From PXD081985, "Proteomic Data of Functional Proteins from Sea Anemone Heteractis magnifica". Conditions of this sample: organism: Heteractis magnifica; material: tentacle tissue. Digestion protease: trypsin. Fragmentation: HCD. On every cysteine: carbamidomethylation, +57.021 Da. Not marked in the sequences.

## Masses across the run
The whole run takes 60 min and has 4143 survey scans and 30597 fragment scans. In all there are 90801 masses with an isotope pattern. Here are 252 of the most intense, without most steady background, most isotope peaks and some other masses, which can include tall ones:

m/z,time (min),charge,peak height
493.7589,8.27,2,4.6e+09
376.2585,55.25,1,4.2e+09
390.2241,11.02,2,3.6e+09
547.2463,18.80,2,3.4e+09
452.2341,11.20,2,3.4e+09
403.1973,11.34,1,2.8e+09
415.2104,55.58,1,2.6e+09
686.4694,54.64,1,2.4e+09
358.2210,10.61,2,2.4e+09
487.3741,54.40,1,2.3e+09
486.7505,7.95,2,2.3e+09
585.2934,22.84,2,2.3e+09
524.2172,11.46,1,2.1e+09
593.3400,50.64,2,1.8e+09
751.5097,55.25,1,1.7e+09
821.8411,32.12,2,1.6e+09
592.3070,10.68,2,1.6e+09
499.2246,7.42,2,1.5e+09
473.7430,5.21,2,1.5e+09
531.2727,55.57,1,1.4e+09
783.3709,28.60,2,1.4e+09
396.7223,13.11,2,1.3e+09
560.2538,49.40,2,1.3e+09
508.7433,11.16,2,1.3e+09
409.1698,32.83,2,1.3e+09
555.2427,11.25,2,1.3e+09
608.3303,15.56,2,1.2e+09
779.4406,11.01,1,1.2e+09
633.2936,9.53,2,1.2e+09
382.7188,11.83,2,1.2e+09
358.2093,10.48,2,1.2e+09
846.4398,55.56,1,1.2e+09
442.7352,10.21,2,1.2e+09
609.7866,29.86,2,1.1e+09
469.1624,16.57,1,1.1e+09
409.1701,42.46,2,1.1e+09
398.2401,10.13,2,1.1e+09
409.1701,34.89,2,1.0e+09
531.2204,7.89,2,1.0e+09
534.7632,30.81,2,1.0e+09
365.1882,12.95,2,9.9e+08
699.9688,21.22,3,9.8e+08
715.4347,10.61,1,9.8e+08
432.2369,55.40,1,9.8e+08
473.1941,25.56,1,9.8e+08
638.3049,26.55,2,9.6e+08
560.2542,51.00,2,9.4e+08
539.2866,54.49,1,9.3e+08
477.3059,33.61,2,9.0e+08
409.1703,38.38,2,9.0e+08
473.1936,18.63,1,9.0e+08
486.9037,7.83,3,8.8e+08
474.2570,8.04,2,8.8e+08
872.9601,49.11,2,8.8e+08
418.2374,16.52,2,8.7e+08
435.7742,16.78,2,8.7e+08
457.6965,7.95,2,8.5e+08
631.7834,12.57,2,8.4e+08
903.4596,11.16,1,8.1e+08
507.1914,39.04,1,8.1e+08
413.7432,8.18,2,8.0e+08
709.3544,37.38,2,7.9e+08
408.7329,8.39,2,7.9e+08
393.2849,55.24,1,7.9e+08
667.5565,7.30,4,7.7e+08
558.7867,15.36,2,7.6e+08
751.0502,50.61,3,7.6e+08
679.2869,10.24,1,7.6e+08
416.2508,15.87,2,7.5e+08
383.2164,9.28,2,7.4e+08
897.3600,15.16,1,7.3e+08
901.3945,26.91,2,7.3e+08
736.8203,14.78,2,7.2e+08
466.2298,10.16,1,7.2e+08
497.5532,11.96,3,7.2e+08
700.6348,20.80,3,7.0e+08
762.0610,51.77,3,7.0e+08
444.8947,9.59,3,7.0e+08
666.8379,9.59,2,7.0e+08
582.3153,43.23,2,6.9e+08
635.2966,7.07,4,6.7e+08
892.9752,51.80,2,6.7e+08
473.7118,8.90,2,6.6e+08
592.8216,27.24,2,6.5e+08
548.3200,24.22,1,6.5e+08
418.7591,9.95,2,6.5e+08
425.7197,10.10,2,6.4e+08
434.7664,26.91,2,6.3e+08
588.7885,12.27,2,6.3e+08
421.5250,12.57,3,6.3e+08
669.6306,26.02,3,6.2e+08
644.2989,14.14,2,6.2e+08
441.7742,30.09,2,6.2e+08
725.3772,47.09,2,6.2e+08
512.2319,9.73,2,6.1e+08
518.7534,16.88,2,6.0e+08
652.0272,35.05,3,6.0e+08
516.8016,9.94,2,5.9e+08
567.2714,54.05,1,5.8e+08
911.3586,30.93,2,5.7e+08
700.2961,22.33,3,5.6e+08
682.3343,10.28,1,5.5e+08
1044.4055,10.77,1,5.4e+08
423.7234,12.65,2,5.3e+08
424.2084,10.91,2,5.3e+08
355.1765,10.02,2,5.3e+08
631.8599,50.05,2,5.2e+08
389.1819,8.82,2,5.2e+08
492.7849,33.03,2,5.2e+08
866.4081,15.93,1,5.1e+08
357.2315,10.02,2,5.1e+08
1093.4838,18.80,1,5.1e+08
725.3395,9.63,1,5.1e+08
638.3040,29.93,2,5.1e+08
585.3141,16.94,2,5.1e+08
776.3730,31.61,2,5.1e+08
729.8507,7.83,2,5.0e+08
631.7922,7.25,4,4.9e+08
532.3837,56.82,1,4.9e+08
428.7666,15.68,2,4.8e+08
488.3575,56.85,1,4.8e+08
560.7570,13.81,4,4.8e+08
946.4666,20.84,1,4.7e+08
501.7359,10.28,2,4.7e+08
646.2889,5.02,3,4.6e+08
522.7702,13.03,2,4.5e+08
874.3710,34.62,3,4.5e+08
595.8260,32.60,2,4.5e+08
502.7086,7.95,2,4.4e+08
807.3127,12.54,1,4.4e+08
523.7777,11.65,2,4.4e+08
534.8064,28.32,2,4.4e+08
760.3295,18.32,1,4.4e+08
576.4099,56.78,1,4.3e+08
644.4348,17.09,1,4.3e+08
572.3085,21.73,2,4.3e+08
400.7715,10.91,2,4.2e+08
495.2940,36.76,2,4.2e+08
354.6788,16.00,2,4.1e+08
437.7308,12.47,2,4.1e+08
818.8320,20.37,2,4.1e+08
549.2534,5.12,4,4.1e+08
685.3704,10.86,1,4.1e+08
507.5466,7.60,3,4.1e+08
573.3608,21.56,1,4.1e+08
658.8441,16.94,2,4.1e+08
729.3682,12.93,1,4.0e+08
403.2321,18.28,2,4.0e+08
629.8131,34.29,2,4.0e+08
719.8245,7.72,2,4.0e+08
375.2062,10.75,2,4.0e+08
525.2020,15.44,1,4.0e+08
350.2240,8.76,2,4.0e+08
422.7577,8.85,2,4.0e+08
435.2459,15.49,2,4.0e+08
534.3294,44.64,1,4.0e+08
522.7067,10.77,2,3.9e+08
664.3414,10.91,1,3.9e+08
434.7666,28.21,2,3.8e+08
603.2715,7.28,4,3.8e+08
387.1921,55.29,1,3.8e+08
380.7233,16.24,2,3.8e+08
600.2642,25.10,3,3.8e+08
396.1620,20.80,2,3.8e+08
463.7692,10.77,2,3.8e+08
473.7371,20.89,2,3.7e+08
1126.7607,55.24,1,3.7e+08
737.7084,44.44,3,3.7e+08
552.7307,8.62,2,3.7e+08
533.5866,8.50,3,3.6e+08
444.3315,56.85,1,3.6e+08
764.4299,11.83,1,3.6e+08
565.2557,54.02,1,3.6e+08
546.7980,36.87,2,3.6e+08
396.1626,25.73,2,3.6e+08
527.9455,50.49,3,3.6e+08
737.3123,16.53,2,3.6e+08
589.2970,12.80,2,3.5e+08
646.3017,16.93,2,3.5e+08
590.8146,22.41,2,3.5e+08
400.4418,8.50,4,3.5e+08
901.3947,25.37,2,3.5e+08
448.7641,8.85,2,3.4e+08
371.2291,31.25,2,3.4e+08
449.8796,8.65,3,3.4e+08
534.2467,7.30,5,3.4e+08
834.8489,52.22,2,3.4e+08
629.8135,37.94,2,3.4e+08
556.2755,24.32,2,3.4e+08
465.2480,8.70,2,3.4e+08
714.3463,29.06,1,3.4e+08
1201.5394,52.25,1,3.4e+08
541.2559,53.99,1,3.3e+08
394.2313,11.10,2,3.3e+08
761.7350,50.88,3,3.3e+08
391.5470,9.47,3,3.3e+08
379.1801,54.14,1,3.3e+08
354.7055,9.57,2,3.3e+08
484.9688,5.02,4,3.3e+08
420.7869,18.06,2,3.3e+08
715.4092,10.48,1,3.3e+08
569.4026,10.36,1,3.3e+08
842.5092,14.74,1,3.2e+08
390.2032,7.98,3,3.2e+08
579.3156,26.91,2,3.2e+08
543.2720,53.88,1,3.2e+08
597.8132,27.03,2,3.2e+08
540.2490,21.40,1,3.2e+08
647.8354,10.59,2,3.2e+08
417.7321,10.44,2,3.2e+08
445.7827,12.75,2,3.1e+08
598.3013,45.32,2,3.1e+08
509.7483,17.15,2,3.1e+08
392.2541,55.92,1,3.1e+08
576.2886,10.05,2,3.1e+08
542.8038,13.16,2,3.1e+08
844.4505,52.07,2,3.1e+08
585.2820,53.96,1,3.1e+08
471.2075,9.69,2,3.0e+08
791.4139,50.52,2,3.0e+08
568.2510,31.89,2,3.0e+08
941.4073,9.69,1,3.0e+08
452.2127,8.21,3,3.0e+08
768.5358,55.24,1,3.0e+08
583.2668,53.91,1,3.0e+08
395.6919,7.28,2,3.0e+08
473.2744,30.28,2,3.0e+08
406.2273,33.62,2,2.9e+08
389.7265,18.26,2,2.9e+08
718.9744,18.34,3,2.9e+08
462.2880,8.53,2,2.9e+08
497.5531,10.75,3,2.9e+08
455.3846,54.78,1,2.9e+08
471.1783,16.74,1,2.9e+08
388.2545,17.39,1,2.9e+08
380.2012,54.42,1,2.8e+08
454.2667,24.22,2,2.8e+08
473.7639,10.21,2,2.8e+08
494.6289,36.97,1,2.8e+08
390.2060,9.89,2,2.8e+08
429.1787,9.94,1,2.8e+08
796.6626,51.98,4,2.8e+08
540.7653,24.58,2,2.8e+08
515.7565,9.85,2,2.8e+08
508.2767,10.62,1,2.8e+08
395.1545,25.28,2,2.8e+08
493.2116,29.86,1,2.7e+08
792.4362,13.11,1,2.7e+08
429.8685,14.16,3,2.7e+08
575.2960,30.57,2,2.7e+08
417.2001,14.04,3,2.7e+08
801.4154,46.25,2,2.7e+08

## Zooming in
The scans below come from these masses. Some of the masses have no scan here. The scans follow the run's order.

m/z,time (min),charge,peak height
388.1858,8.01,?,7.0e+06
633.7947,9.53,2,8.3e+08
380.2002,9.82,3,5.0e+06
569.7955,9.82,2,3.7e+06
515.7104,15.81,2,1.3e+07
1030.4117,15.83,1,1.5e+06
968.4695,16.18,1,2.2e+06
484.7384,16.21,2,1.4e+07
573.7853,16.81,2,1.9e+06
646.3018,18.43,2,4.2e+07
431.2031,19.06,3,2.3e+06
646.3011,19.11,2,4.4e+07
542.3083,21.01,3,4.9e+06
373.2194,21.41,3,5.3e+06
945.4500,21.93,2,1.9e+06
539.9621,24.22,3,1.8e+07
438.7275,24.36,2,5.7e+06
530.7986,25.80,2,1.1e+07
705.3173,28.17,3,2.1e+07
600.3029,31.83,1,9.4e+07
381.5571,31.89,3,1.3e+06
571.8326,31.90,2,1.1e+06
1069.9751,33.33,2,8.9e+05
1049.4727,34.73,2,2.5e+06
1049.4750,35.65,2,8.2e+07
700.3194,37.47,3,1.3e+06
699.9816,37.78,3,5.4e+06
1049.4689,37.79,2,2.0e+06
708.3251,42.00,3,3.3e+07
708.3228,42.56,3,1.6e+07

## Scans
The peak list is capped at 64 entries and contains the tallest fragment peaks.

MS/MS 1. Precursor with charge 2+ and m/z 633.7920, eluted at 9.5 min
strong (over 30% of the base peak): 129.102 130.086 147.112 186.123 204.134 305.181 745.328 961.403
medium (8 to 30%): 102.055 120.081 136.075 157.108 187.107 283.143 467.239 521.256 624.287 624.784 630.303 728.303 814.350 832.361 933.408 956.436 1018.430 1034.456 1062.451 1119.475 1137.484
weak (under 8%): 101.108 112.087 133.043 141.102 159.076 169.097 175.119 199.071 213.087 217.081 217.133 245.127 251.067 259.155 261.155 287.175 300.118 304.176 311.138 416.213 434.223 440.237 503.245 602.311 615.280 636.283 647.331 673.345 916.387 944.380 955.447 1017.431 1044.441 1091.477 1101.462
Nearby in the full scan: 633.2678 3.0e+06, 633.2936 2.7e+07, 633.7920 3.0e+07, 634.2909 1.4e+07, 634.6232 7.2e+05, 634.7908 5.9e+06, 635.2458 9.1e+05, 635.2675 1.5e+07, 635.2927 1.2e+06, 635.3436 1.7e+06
Peptide call: RFYYDSETGK isolated at M+1 (confidence 0.90)
Peaks accounted for: y1 = 147.11, y2 = 204.13, y3 = 305.18, y4 = 434.22, y5 = 521.26, y6 = 636.28, b2 = 304.18, b3 = 467.24, b4 = 630.30, b5 = 745.33, b6 = 832.36, b7 = 961.40, b8 = 1062.45, b9 = 1119.48, y1-H2O = 129.10, y1-NH3 = 130.09, y2-H2O = 186.12, y2-NH3 = 187.11, y3-H2O = 287.18, y4-H2O = 416.21, y5-H2O = 503.25, b5-NH3 = 728.30, b6-H2O = 814.35, b7-NH3 = 944.38, b8-H2O = 1044.44, b9-H2O = 1101.46, a4 = 602.31, a7 = 933.41, a8 = 1034.46, a9 = 1091.48, parent-H2O^2+ = 624.29, parent-NH3^2+ = 624.78, internal TG = 159.08, internal SE-H2O = 199.07, internal SE = 217.08, internal FY-CO = 283.14, internal FY = 311.14, K immonium = 101.11, E immonium = 102.06, R-NH3 immonium = 112.09, F immonium = 120.08, Y immonium = 136.08

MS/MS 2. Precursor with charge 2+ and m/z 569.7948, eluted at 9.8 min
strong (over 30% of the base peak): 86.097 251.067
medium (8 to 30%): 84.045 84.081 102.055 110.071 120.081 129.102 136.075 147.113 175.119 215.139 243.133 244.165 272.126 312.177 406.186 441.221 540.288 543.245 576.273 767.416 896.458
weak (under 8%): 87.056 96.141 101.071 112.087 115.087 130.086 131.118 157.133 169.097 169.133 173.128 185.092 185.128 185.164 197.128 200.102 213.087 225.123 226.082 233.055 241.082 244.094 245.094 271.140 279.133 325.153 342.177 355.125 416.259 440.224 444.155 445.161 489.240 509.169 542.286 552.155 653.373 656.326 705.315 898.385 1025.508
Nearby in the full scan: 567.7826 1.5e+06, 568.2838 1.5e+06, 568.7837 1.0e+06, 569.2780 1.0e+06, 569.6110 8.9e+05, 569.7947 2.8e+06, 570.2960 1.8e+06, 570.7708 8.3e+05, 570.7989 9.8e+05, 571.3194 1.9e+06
Peptide call: IEENLVEHR (confidence 0.99)
Peaks accounted for: y1 = 175.12, y2 = 312.18, y3 = 441.22, y4 = 540.29, y5 = 653.37, y6 = 767.42, y7 = 896.46, y8 = 1025.51, b2 = 243.13, y7-NH3^2+ = 440.22, b2-H2O = 225.12, a2 = 215.14, internal EN-H2O = 226.08, internal EN = 244.09, E-H2O immonium = 84.05, L/I immonium = 86.10, N immonium = 87.06, E immonium = 102.06, H immonium = 110.07, R-NH3 immonium = 112.09

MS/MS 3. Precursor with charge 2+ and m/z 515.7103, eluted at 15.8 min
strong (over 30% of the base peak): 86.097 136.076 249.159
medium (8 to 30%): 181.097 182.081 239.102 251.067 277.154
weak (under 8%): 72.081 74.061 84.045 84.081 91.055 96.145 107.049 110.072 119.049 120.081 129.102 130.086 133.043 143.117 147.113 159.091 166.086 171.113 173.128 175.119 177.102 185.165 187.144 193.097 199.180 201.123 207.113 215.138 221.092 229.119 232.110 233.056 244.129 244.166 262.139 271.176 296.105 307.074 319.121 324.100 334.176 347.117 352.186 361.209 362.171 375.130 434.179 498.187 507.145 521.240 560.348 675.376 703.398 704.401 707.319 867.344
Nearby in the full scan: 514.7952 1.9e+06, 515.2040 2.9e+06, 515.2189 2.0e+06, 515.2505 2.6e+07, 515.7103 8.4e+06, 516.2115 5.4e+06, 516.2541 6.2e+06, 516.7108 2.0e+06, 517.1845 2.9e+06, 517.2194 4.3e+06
Peptide call: YCWCVDK (confidence 0.95)
Peaks accounted for: y1 = 147.11, y2 = 262.14, y3 = 361.21, y4 = 521.24, y5 = 707.32, y6 = 867.34, y6^2+ = 434.18, b2 = 324.10, y1-H2O = 129.10, y1-NH3 = 130.09, y2-H2O = 244.13, a2 = 296.11, internal CWC = 507.15, V immonium = 72.08, K-NH3 immonium = 84.08, C(cam) immonium = 133.04, Y immonium = 136.08, W immonium = 159.09

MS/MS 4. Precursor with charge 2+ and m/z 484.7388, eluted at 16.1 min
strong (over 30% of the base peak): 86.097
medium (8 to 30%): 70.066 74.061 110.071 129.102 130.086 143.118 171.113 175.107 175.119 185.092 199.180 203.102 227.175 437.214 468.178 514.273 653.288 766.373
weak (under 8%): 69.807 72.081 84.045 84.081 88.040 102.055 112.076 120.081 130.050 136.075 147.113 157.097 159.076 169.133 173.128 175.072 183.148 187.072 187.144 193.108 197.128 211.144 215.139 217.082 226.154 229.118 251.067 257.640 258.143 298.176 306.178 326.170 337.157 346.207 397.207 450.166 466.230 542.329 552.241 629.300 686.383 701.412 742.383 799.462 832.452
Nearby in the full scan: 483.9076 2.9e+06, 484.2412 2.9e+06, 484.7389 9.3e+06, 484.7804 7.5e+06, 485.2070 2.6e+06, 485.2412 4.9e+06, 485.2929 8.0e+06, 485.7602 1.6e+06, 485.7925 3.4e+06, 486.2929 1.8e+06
Peptide call: TTLTDFDR (confidence 0.98)
Peaks accounted for: y1 = 175.12, y3 = 437.21, y4 = 552.24, y5 = 653.29, y6 = 766.37, b2 = 203.10, b2-H2O = 185.09, b3-H2O = 298.18, a1 = 74.06, a2 = 175.11, L/I immonium = 86.10, D immonium = 88.04, F immonium = 120.08

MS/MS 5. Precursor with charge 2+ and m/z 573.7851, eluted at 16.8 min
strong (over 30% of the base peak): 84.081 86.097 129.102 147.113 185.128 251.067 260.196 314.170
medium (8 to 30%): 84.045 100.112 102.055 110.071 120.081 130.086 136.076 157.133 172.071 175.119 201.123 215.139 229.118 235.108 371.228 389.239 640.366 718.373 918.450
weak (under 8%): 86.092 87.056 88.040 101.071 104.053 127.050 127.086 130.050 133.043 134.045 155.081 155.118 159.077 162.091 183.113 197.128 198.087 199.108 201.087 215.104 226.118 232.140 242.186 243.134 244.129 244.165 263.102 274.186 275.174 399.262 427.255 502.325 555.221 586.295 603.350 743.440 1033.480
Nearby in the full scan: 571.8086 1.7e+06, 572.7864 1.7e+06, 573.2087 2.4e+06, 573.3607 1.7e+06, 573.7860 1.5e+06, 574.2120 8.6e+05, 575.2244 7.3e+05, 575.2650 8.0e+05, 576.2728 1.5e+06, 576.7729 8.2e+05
Peptide call: LDAEDESLVR (confidence 0.85)
Peaks accounted for: y1 = 175.12, y2 = 274.19, y5 = 603.35, y6 = 718.37, y8 = 918.45, y9 = 1033.48, b2 = 229.12, a2 = 201.12, E-H2O immonium = 84.05, L/I immonium = 86.10, D immonium = 88.04, E immonium = 102.06

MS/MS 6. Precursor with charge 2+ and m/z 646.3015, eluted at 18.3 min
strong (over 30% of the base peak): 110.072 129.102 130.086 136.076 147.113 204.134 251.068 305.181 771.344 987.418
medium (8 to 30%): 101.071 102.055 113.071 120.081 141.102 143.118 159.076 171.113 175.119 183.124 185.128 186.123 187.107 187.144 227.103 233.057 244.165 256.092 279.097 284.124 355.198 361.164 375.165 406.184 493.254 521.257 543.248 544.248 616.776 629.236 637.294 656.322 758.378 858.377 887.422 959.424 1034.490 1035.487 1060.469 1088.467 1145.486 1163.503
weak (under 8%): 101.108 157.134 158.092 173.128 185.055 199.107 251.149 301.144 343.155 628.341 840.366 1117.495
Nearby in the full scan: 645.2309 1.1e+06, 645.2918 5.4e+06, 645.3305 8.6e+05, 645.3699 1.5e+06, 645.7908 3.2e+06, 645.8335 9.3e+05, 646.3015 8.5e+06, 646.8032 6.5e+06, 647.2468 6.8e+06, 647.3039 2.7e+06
Peptide call: (+26.02)-RFYYDSETGK (confidence 0.80)
Peaks accounted for: y1 = 147.11, y2 = 204.13, y3 = 305.18, y5 = 521.26, b1 = 183.12, b3 = 493.25, b4 = 656.32, b5 = 771.34, b6 = 858.38, b7 = 987.42, b8 = 1088.47, b9 = 1145.49, y1-H2O = 129.10, y1-NH3 = 130.09, y2-H2O = 186.12, y2-NH3 = 187.11, b6-H2O = 840.37, a7 = 959.42, a8 = 1060.47, a9 = 1117.50, parent-H2O^2+ = 637.29, internal TG = 159.08, internal YD = 279.10, K immonium = 101.11, E immonium = 102.06, F immonium = 120.08, Y immonium = 136.08

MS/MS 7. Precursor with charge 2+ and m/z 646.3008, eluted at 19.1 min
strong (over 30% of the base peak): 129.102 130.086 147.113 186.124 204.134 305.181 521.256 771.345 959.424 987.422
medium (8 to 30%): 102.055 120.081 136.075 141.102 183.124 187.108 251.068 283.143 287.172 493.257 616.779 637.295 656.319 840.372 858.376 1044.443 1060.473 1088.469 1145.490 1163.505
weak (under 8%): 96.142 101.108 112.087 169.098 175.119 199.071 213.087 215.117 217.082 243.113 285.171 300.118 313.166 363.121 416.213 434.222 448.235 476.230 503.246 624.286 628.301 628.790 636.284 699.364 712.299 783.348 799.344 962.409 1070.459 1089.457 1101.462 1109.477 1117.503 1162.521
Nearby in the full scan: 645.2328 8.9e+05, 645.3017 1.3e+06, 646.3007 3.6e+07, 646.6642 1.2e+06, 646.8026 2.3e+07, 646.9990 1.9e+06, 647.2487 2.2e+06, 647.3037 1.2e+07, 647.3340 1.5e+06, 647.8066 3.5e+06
Peptide call: (+26.02)-RFYYDSETGK (confidence 0.90)
Peaks accounted for: y1 = 147.11, y2 = 204.13, y3 = 305.18, y4 = 434.22, y5 = 521.26, y6 = 636.28, y7 = 799.34, y8 = 962.41, y9 = 1109.48, b1 = 183.12, b3 = 493.26, b4 = 656.32, b5 = 771.35, b6 = 858.38, b7 = 987.42, b8 = 1088.47, b9 = 1145.49, y1-H2O = 129.10, y1-NH3 = 130.09, y2-H2O = 186.12, y2-NH3 = 187.11, y3-H2O = 287.17, y4-H2O = 416.21, y5-H2O = 503.25, b2-NH3 = 313.17, b3-NH3 = 476.23, b6-H2O = 840.37, b8-H2O = 1070.46, a7 = 959.42, a8 = 1060.47, parent-H2O^2+ = 637.30, internal SE-H2O = 199.07, internal SE = 217.08, K immonium = 101.11, E immonium = 102.06, R-NH3 immonium = 112.09, F immonium = 120.08, Y immonium = 136.08

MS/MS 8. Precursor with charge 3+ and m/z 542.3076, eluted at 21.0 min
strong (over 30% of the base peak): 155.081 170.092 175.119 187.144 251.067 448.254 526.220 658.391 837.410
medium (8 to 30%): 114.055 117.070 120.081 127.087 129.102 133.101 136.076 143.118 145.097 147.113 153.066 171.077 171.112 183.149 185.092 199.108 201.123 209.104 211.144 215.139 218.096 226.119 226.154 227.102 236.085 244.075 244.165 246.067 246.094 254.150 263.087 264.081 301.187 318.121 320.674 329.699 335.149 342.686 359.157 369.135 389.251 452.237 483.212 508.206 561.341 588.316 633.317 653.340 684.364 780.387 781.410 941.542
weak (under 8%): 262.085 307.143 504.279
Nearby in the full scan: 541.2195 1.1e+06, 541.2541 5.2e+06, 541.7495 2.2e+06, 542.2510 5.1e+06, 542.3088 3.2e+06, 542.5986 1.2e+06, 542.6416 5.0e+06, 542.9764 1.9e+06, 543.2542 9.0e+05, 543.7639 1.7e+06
Peptide call: VAN(+0.98)KKDPNVPLFGPK (confidence 0.50); VANKKDPN(+0.98)VPLFGPK (confidence 0.40)
Fragments explained for the first candidate: y1 = 147.11, y2 = 244.17, y3 = 301.19, y4 = 448.25, y5 = 561.34, y6 = 658.39, y6^2+ = 329.70, b2 = 171.11, y1-H2O = 129.10, y2-H2O = 226.15, b4-NH3^2+ = 199.11, a2 = 143.12, F immonium = 120.08

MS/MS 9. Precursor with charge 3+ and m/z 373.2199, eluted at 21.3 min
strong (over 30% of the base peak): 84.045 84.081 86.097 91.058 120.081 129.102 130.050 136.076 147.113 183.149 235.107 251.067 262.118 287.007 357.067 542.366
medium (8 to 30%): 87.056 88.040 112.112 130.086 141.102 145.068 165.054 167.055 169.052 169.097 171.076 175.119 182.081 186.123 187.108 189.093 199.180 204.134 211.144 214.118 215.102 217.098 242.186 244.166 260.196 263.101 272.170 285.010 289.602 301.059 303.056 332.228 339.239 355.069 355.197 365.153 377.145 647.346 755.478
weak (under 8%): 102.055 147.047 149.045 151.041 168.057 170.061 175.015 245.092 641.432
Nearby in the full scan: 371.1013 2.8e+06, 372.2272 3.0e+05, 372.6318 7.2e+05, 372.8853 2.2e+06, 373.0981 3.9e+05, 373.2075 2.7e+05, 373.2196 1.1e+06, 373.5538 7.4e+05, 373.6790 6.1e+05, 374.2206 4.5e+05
Peptide call: VDFNVPLKGK isolated at M+1 (confidence 0.99)
Peaks accounted for: y1 = 147.11, y2 = 204.13, y3 = 332.23, y5 = 542.37, y6 = 641.43, y7 = 755.48, b2 = 215.10, y1-H2O = 129.10, y1-NH3 = 130.09, y2-H2O = 186.12, a2 = 187.11, internal PLK = 339.24, internal DFN = 377.15, K-NH3 immonium = 84.08, L/I immonium = 86.10, N immonium = 87.06, D immonium = 88.04, F immonium = 120.08

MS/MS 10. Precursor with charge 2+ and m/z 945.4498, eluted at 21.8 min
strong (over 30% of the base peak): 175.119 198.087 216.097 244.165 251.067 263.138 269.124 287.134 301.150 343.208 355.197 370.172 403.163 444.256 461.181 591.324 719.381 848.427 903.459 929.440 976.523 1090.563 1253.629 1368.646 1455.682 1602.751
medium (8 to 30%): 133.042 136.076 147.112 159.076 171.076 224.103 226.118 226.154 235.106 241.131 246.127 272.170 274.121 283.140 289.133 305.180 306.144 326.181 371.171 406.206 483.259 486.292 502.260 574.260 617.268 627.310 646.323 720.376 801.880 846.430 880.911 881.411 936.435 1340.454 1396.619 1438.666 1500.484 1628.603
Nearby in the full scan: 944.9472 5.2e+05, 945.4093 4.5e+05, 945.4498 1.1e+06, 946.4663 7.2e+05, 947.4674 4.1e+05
Peptide call: GASAFSDYNKEQFTPAR isolated at M+1 (confidence 0.99)
Peaks accounted for: y1 = 175.12, y3 = 343.21, y4 = 444.26, y5 = 591.32, y6 = 719.38, y7 = 848.43, y8 = 976.52, y9 = 1090.56, y10 = 1253.63, y10^2+ = 627.31, y11 = 1368.65, y12 = 1455.68, y13 = 1602.75, y13^2+ = 801.88, y15^2+ = 880.91, b3 = 216.10, b4 = 287.13, y3-NH3 = 326.18, y12-NH3 = 1438.67, b3-H2O = 198.09, b4-H2O = 269.12, parent-NH3^2+ = 936.44, internal AS = 159.08, internal FS = 235.11, internal SAF = 306.14, internal YNK = 406.21, Y immonium = 136.08, y15^2+ iso1 = 881.41

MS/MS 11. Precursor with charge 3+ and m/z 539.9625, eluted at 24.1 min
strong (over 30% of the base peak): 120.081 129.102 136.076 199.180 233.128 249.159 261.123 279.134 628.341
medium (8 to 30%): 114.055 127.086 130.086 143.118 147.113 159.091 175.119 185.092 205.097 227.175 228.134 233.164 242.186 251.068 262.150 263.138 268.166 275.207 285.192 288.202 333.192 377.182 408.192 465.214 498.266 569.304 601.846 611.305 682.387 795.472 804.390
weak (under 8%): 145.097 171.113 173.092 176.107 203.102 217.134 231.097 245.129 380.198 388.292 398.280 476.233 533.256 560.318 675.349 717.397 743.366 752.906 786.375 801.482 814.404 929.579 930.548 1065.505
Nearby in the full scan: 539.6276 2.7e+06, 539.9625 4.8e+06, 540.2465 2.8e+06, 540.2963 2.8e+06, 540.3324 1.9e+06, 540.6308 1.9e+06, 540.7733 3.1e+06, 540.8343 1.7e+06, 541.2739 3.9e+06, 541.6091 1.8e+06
Peptide call: IIAVGVGGHADPNELR (confidence 0.90)
Peaks accounted for: y1 = 175.12, y2 = 288.20, y5 = 628.34, y6 = 743.37, y7 = 814.40, y8^2+ = 476.23, y10 = 1065.51, y10^2+ = 533.26, y12^2+ = 611.31, b2 = 227.18, a2 = 199.18

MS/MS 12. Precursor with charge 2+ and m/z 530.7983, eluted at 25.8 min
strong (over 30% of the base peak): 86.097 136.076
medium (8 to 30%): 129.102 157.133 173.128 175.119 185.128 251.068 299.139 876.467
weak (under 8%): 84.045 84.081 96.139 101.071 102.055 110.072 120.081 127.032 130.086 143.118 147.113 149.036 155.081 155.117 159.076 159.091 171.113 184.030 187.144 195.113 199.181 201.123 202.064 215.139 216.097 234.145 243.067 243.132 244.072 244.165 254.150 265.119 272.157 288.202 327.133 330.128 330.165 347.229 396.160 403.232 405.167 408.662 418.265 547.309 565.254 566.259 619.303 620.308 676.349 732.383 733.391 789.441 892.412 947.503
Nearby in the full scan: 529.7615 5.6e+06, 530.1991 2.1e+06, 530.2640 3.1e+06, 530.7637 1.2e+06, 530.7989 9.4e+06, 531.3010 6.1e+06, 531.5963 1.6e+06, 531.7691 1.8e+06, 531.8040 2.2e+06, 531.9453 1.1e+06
Peptide call: IASLEEALSK (confidence 0.99)
Peaks accounted for: y1 = 147.11, y2 = 234.15, y3 = 347.23, y4 = 418.27, y5 = 547.31, y6 = 676.35, y7 = 789.44, y8 = 876.47, y9 = 947.50, b2 = 185.13, b3 = 272.16, y1-H2O = 129.10, y1-NH3 = 130.09, y6-NH3^2+ = 330.17, b3-H2O = 254.15, a2 = 157.13, a3 = 244.17, internal AS = 159.08, internal SL-CO = 173.13, internal SL = 201.12, internal LE-CO = 215.14, internal LE = 243.13, internal EEA = 330.13, E-H2O immonium = 84.05, K-NH3 immonium = 84.08, L/I immonium = 86.10, E immonium = 102.06

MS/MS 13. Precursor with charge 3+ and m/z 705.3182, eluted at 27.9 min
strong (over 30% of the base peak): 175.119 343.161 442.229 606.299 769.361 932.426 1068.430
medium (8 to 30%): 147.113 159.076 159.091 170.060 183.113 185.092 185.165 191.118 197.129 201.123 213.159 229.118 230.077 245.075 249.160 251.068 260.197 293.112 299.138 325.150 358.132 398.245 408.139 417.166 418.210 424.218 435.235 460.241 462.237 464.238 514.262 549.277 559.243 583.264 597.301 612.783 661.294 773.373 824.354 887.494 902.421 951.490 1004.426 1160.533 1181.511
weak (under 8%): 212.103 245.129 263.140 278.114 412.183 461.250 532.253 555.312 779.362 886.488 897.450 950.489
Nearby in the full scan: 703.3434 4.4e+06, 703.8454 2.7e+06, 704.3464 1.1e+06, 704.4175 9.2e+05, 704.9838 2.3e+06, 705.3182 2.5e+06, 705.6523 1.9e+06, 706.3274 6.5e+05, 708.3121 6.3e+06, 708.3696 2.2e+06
Peptide call: KADQAM(+15.99)YEDLYYGNPYR isolated at M+1 (confidence 0.99)
Peaks accounted for: y1 = 175.12, y3 = 435.24, y4 = 549.28, y5 = 606.30, y6 = 769.36, y7 = 932.43, y9 = 1160.53, b5 = 514.26, b6 = 661.29, b7 = 824.35, b9 = 1068.43, b10 = 1181.51, y3-NH3 = 418.21, y4-NH3 = 532.25, b2-NH3 = 183.11, b6-CH4SO = 597.30, b9-CH4SO = 1004.43, internal DL-CO = 201.12, internal NP = 212.10, internal DL = 229.12, internal ED = 245.08, internal YE = 293.11, internal YED = 408.14

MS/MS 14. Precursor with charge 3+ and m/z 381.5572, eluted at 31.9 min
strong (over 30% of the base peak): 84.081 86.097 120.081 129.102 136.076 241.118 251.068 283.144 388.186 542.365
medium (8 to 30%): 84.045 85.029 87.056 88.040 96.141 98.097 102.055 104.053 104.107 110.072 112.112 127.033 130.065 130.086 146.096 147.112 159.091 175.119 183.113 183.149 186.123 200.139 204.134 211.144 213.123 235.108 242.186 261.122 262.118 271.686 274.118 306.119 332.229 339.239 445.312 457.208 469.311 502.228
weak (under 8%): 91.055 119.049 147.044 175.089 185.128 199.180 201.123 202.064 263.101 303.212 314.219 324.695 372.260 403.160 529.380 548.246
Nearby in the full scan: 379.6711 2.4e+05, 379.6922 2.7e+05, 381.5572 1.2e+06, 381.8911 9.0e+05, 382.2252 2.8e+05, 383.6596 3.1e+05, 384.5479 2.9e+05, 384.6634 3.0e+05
Peptide call: (+26.02)-VDFNVPLKGK (confidence 0.90)
Peaks accounted for: y1 = 147.11, y2 = 204.13, y3 = 332.23, y4 = 445.31, y5 = 542.37, y5^2+ = 271.69, b2 = 241.12, b3 = 388.19, b4 = 502.23, y1-H2O = 129.10, y1-NH3 = 130.09, y2-H2O = 186.12, y3-H2O = 314.22, a1 = 98.10, a2 = 213.12, internal PL-CO = 183.15, internal PL = 211.14, internal DF-CO = 235.11, internal LK = 242.19, internal FN = 262.12, internal DF = 263.10, internal PLK = 339.24, K-NH3 immonium = 84.08, L/I immonium = 86.10, N immonium = 87.06, D immonium = 88.04, F immonium = 120.08

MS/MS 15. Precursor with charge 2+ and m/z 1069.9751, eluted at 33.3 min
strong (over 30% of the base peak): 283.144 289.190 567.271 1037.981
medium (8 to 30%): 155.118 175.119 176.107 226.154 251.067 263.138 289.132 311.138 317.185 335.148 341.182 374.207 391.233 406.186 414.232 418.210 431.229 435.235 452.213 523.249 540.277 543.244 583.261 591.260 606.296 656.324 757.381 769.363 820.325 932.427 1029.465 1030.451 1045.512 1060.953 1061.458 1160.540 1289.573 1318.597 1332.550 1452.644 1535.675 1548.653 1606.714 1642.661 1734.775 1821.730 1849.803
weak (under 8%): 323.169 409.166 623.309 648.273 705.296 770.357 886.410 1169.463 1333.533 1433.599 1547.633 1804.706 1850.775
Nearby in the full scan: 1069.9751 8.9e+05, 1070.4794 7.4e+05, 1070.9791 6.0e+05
Peptide call: (+26.02)-KADQAM(+15.99)YEDLYYGNPYR (confidence 0.85)
Peaks accounted for: y1 = 175.12, y3 = 435.24, y5 = 606.30, y6 = 769.36, y7 = 932.43, y8 = 1045.51, y9 = 1160.54, y10 = 1289.57, y11 = 1452.64, b1 = 155.12, b2 = 226.15, b3 = 341.18, b5 = 540.28, y3-NH3 = 418.21, y12-CH4SO = 1535.68, y13-CH4SO = 1606.71, y14-CH4SO = 1734.78, y15-CH4SO = 1849.80, b3-H2O = 323.17, b4-NH3 = 452.21, b9-CH4SO = 1030.45, parent-CH4SO^2+ = 1037.98, parent-NH3^2+ = 1061.46

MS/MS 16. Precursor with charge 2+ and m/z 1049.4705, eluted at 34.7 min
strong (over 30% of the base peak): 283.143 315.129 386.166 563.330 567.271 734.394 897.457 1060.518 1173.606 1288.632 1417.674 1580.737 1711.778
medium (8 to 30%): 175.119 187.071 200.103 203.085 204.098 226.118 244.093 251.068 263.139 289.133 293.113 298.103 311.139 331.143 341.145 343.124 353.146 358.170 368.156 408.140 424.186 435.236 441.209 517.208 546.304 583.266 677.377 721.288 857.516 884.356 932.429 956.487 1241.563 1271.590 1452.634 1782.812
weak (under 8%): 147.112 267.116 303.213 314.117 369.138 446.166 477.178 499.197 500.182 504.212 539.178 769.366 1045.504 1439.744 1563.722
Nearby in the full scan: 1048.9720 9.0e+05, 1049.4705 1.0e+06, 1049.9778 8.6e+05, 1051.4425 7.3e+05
Peptide call: no peptide assigned

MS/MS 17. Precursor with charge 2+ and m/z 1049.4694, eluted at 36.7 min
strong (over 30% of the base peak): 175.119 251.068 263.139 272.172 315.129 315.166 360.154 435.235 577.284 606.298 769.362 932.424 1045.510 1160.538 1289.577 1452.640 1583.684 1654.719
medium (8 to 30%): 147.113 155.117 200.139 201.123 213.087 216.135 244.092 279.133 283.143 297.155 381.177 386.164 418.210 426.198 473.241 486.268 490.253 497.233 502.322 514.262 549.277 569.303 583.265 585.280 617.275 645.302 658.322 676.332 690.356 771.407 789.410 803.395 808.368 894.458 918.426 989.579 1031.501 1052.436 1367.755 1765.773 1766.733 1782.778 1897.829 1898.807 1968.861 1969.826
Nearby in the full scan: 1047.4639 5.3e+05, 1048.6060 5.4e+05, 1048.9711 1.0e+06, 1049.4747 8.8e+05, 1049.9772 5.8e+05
Peptide call: KADQAMYEDLYYGNPYR isolated at M+1 (confidence 0.90)
Peaks accounted for: y1 = 175.12, y3 = 435.24, y4 = 549.28, y5 = 606.30, y6 = 769.36, y7 = 932.42, y8 = 1045.51, y9 = 1160.54, y10 = 1289.58, y11 = 1452.64, y12 = 1583.68, y13 = 1654.72, y14 = 1782.78, b2 = 200.14, b3 = 315.17, b5 = 514.26, b6 = 645.30, b7 = 808.37, b9 = 1052.44, b10^2+ = 583.27, y3-NH3 = 418.21, b3-H2O = 297.16, b4-NH3 = 426.20, b5-NH3 = 497.23, a5 = 486.27, internal DQ = 244.09, internal ADQ = 315.13, internal ADQA = 386.16

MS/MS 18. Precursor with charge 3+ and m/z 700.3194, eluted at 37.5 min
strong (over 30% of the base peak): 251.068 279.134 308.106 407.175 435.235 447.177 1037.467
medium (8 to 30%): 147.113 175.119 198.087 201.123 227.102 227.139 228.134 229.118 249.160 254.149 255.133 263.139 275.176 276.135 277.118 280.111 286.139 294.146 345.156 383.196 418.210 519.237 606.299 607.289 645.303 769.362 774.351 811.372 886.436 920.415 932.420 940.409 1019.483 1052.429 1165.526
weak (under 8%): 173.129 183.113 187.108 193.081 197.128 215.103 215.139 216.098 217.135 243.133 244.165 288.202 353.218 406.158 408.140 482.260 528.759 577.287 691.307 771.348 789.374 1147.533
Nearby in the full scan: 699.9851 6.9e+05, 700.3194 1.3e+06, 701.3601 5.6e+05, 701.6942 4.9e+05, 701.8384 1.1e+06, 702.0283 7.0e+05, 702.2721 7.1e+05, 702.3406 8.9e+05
Peptide call: KADQAMYEDLYYGNPYR isolated at M+2 (confidence 0.90)
Peaks accounted for: y1 = 175.12, y3 = 435.24, y5 = 606.30, y6 = 769.36, y7 = 932.42, b6 = 645.30, b9 = 1052.43, b10 = 1165.53, y3-NH3 = 418.21, y15-H2O^2+ = 940.41, b2-NH3 = 183.11, internal YED = 408.14

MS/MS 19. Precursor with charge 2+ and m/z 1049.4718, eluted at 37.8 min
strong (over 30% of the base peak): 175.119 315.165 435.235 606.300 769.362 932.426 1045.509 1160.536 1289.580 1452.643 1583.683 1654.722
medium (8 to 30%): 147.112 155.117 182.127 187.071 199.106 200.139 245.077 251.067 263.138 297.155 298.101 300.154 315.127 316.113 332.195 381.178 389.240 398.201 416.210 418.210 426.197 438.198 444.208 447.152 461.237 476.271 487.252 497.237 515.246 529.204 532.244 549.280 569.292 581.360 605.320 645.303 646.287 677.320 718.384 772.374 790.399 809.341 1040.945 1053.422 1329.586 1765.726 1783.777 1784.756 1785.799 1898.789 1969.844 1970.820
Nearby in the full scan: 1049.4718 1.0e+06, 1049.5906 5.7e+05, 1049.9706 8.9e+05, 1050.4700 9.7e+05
Compared with scan 15, the neutral mass is about 41.01 Da lighter. Shared peaks include scan 15's y3, y5, y6, y7, y8, y9, y10 and y11.
Peptide call: KADQ(+0.98)AMYEDLYYGNPYR (confidence 0.99)
Peaks accounted for: y1 = 175.12, y3 = 435.24, y4 = 549.28, y5 = 606.30, y6 = 769.36, y7 = 932.43, y8 = 1045.51, y9 = 1160.54, y10 = 1289.58, y11 = 1452.64, y12 = 1583.68, y13 = 1654.72, y14 = 1783.78, y15 = 1898.79, y16 = 1969.84, b2 = 200.14, b3 = 315.17, b4 = 444.21, b5 = 515.25, b6 = 646.29, b9 = 1053.42, y3-NH3 = 418.21, b2-H2O = 182.13, b3-H2O = 297.16, b4-H2O = 426.20, b5-H2O = 497.24, a5 = 487.25, parent-NH3^2+ = 1040.95, internal AD = 187.07, internal DQ(+0.98) = 245.08, internal ADQ(+0.98) = 316.11, internal DQ(+0.98)AM = 447.15

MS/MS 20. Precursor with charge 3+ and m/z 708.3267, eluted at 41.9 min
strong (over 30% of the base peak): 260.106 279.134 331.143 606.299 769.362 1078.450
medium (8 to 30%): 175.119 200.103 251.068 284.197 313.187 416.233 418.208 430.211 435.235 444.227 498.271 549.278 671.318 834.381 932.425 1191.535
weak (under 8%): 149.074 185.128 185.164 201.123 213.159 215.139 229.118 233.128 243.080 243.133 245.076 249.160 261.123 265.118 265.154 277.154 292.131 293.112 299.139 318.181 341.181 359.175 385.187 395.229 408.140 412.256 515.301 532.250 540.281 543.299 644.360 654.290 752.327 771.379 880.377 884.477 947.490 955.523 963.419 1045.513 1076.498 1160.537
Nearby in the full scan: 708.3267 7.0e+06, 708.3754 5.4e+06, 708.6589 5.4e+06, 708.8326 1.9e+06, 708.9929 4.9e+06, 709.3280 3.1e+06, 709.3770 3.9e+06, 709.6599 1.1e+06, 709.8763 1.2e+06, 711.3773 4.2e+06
Against scan 15, this peptide measures about 15.98 Da lighter. Shared peaks include that scan's b5, y1, y3, y5, y6, y7, y8 and y9.
Peptide call: (+26.02)-KADQAMYEDLYYGNPYR (confidence 0.75)
Peaks accounted for: y1 = 175.12, y3 = 435.24, y4 = 549.28, y5 = 606.30, y6 = 769.36, y6^2+ = 385.19, y7 = 932.43, y8 = 1045.51, y9 = 1160.54, b3 = 341.18, b5 = 540.28, b6 = 671.32, b7 = 834.38, b8 = 963.42, b9 = 1078.45, b10 = 1191.54, y3-NH3 = 418.21, y4-NH3 = 532.25, b6-NH3 = 654.29, a3 = 313.19, internal QAM = 331.14, internal YED = 408.14

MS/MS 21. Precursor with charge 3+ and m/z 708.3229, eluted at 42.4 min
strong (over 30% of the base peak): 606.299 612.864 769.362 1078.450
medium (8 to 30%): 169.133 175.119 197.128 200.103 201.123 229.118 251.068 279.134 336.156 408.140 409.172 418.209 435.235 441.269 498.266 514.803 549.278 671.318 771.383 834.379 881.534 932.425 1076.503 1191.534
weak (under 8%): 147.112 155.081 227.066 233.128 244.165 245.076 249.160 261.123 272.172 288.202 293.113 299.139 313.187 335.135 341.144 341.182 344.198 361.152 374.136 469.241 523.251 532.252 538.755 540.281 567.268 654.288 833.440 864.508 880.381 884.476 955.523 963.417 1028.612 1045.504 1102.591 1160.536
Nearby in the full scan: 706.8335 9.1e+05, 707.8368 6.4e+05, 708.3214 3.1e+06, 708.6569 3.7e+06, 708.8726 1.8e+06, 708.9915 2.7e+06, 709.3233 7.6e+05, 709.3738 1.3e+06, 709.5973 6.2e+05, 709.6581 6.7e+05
Against scan 15, the neutral mass is about 15.99 Da lighter. The peaks in common include scan 15's b5, y1, y3, y5, y6, y7, y8 and y9.
Peptide call: (+26.02)-KADQAMYEDLYYGNPYR (confidence 0.80)
Peaks accounted for: y1 = 175.12, y3 = 435.24, y4 = 549.28, y5 = 606.30, y6 = 769.36, y7 = 932.43, y8 = 1045.50, y9 = 1160.54, b3 = 341.18, b4 = 469.24, b5 = 540.28, b6 = 671.32, b7 = 834.38, b8 = 963.42, b9 = 1078.45, b10 = 1191.53, y3-NH3 = 418.21, y4-NH3 = 532.25, b6-NH3 = 654.29, a3 = 313.19, internal QA = 200.10, internal DL-CO = 201.12, internal ED-H2O = 227.07, internal DL = 229.12, internal PY-CO = 233.13, internal ED = 245.08, internal PY = 261.12, internal YE = 293.11, internal YGN = 335.14, internal YED = 408.14

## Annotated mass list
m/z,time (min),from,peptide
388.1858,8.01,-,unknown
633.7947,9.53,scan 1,RFYYDSETGK isolated at M+1
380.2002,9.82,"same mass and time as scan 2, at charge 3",IEENLVEHR
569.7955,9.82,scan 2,IEENLVEHR
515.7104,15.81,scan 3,YCWCVDK
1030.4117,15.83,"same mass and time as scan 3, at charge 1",YCWCVDK
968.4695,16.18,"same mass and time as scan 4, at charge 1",TTLTDFDR
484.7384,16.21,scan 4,TTLTDFDR
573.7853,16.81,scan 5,LDAEDESLVR
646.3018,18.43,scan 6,(+26.02)-RFYYDSETGK (uncertain)
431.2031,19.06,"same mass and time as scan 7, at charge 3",(+26.02)-RFYYDSETGK
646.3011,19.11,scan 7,(+26.02)-RFYYDSETGK
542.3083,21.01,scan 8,VAN(+0.98)KKDPNVPLFGPK (uncertain)
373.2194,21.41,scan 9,VDFNVPLKGK isolated at M+1
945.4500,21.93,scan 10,GASAFSDYNKEQFTPAR isolated at M+1
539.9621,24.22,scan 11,IIAVGVGGHADPNELR
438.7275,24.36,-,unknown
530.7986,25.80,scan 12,IASLEEALSK
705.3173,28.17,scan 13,KADQAM(+15.99)YEDLYYGNPYR isolated at M+1
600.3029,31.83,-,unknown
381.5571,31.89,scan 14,(+26.02)-VDFNVPLKGK
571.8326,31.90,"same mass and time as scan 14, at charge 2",(+26.02)-VDFNVPLKGK
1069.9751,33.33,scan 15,(+26.02)-KADQAM(+15.99)YEDLYYGNPYR
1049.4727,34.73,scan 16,unknown
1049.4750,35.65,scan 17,KADQAMYEDLYYGNPYR isolated at M+1
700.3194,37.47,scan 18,KADQAMYEDLYYGNPYR isolated at M+2
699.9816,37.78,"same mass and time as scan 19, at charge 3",KADQ(+0.98)AMYEDLYYGNPYR
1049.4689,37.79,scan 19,KADQ(+0.98)AMYEDLYYGNPYR
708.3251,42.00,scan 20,(+26.02)-KADQAMYEDLYYGNPYR (uncertain)
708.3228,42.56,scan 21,(+26.02)-KADQAMYEDLYYGNPYR (uncertain)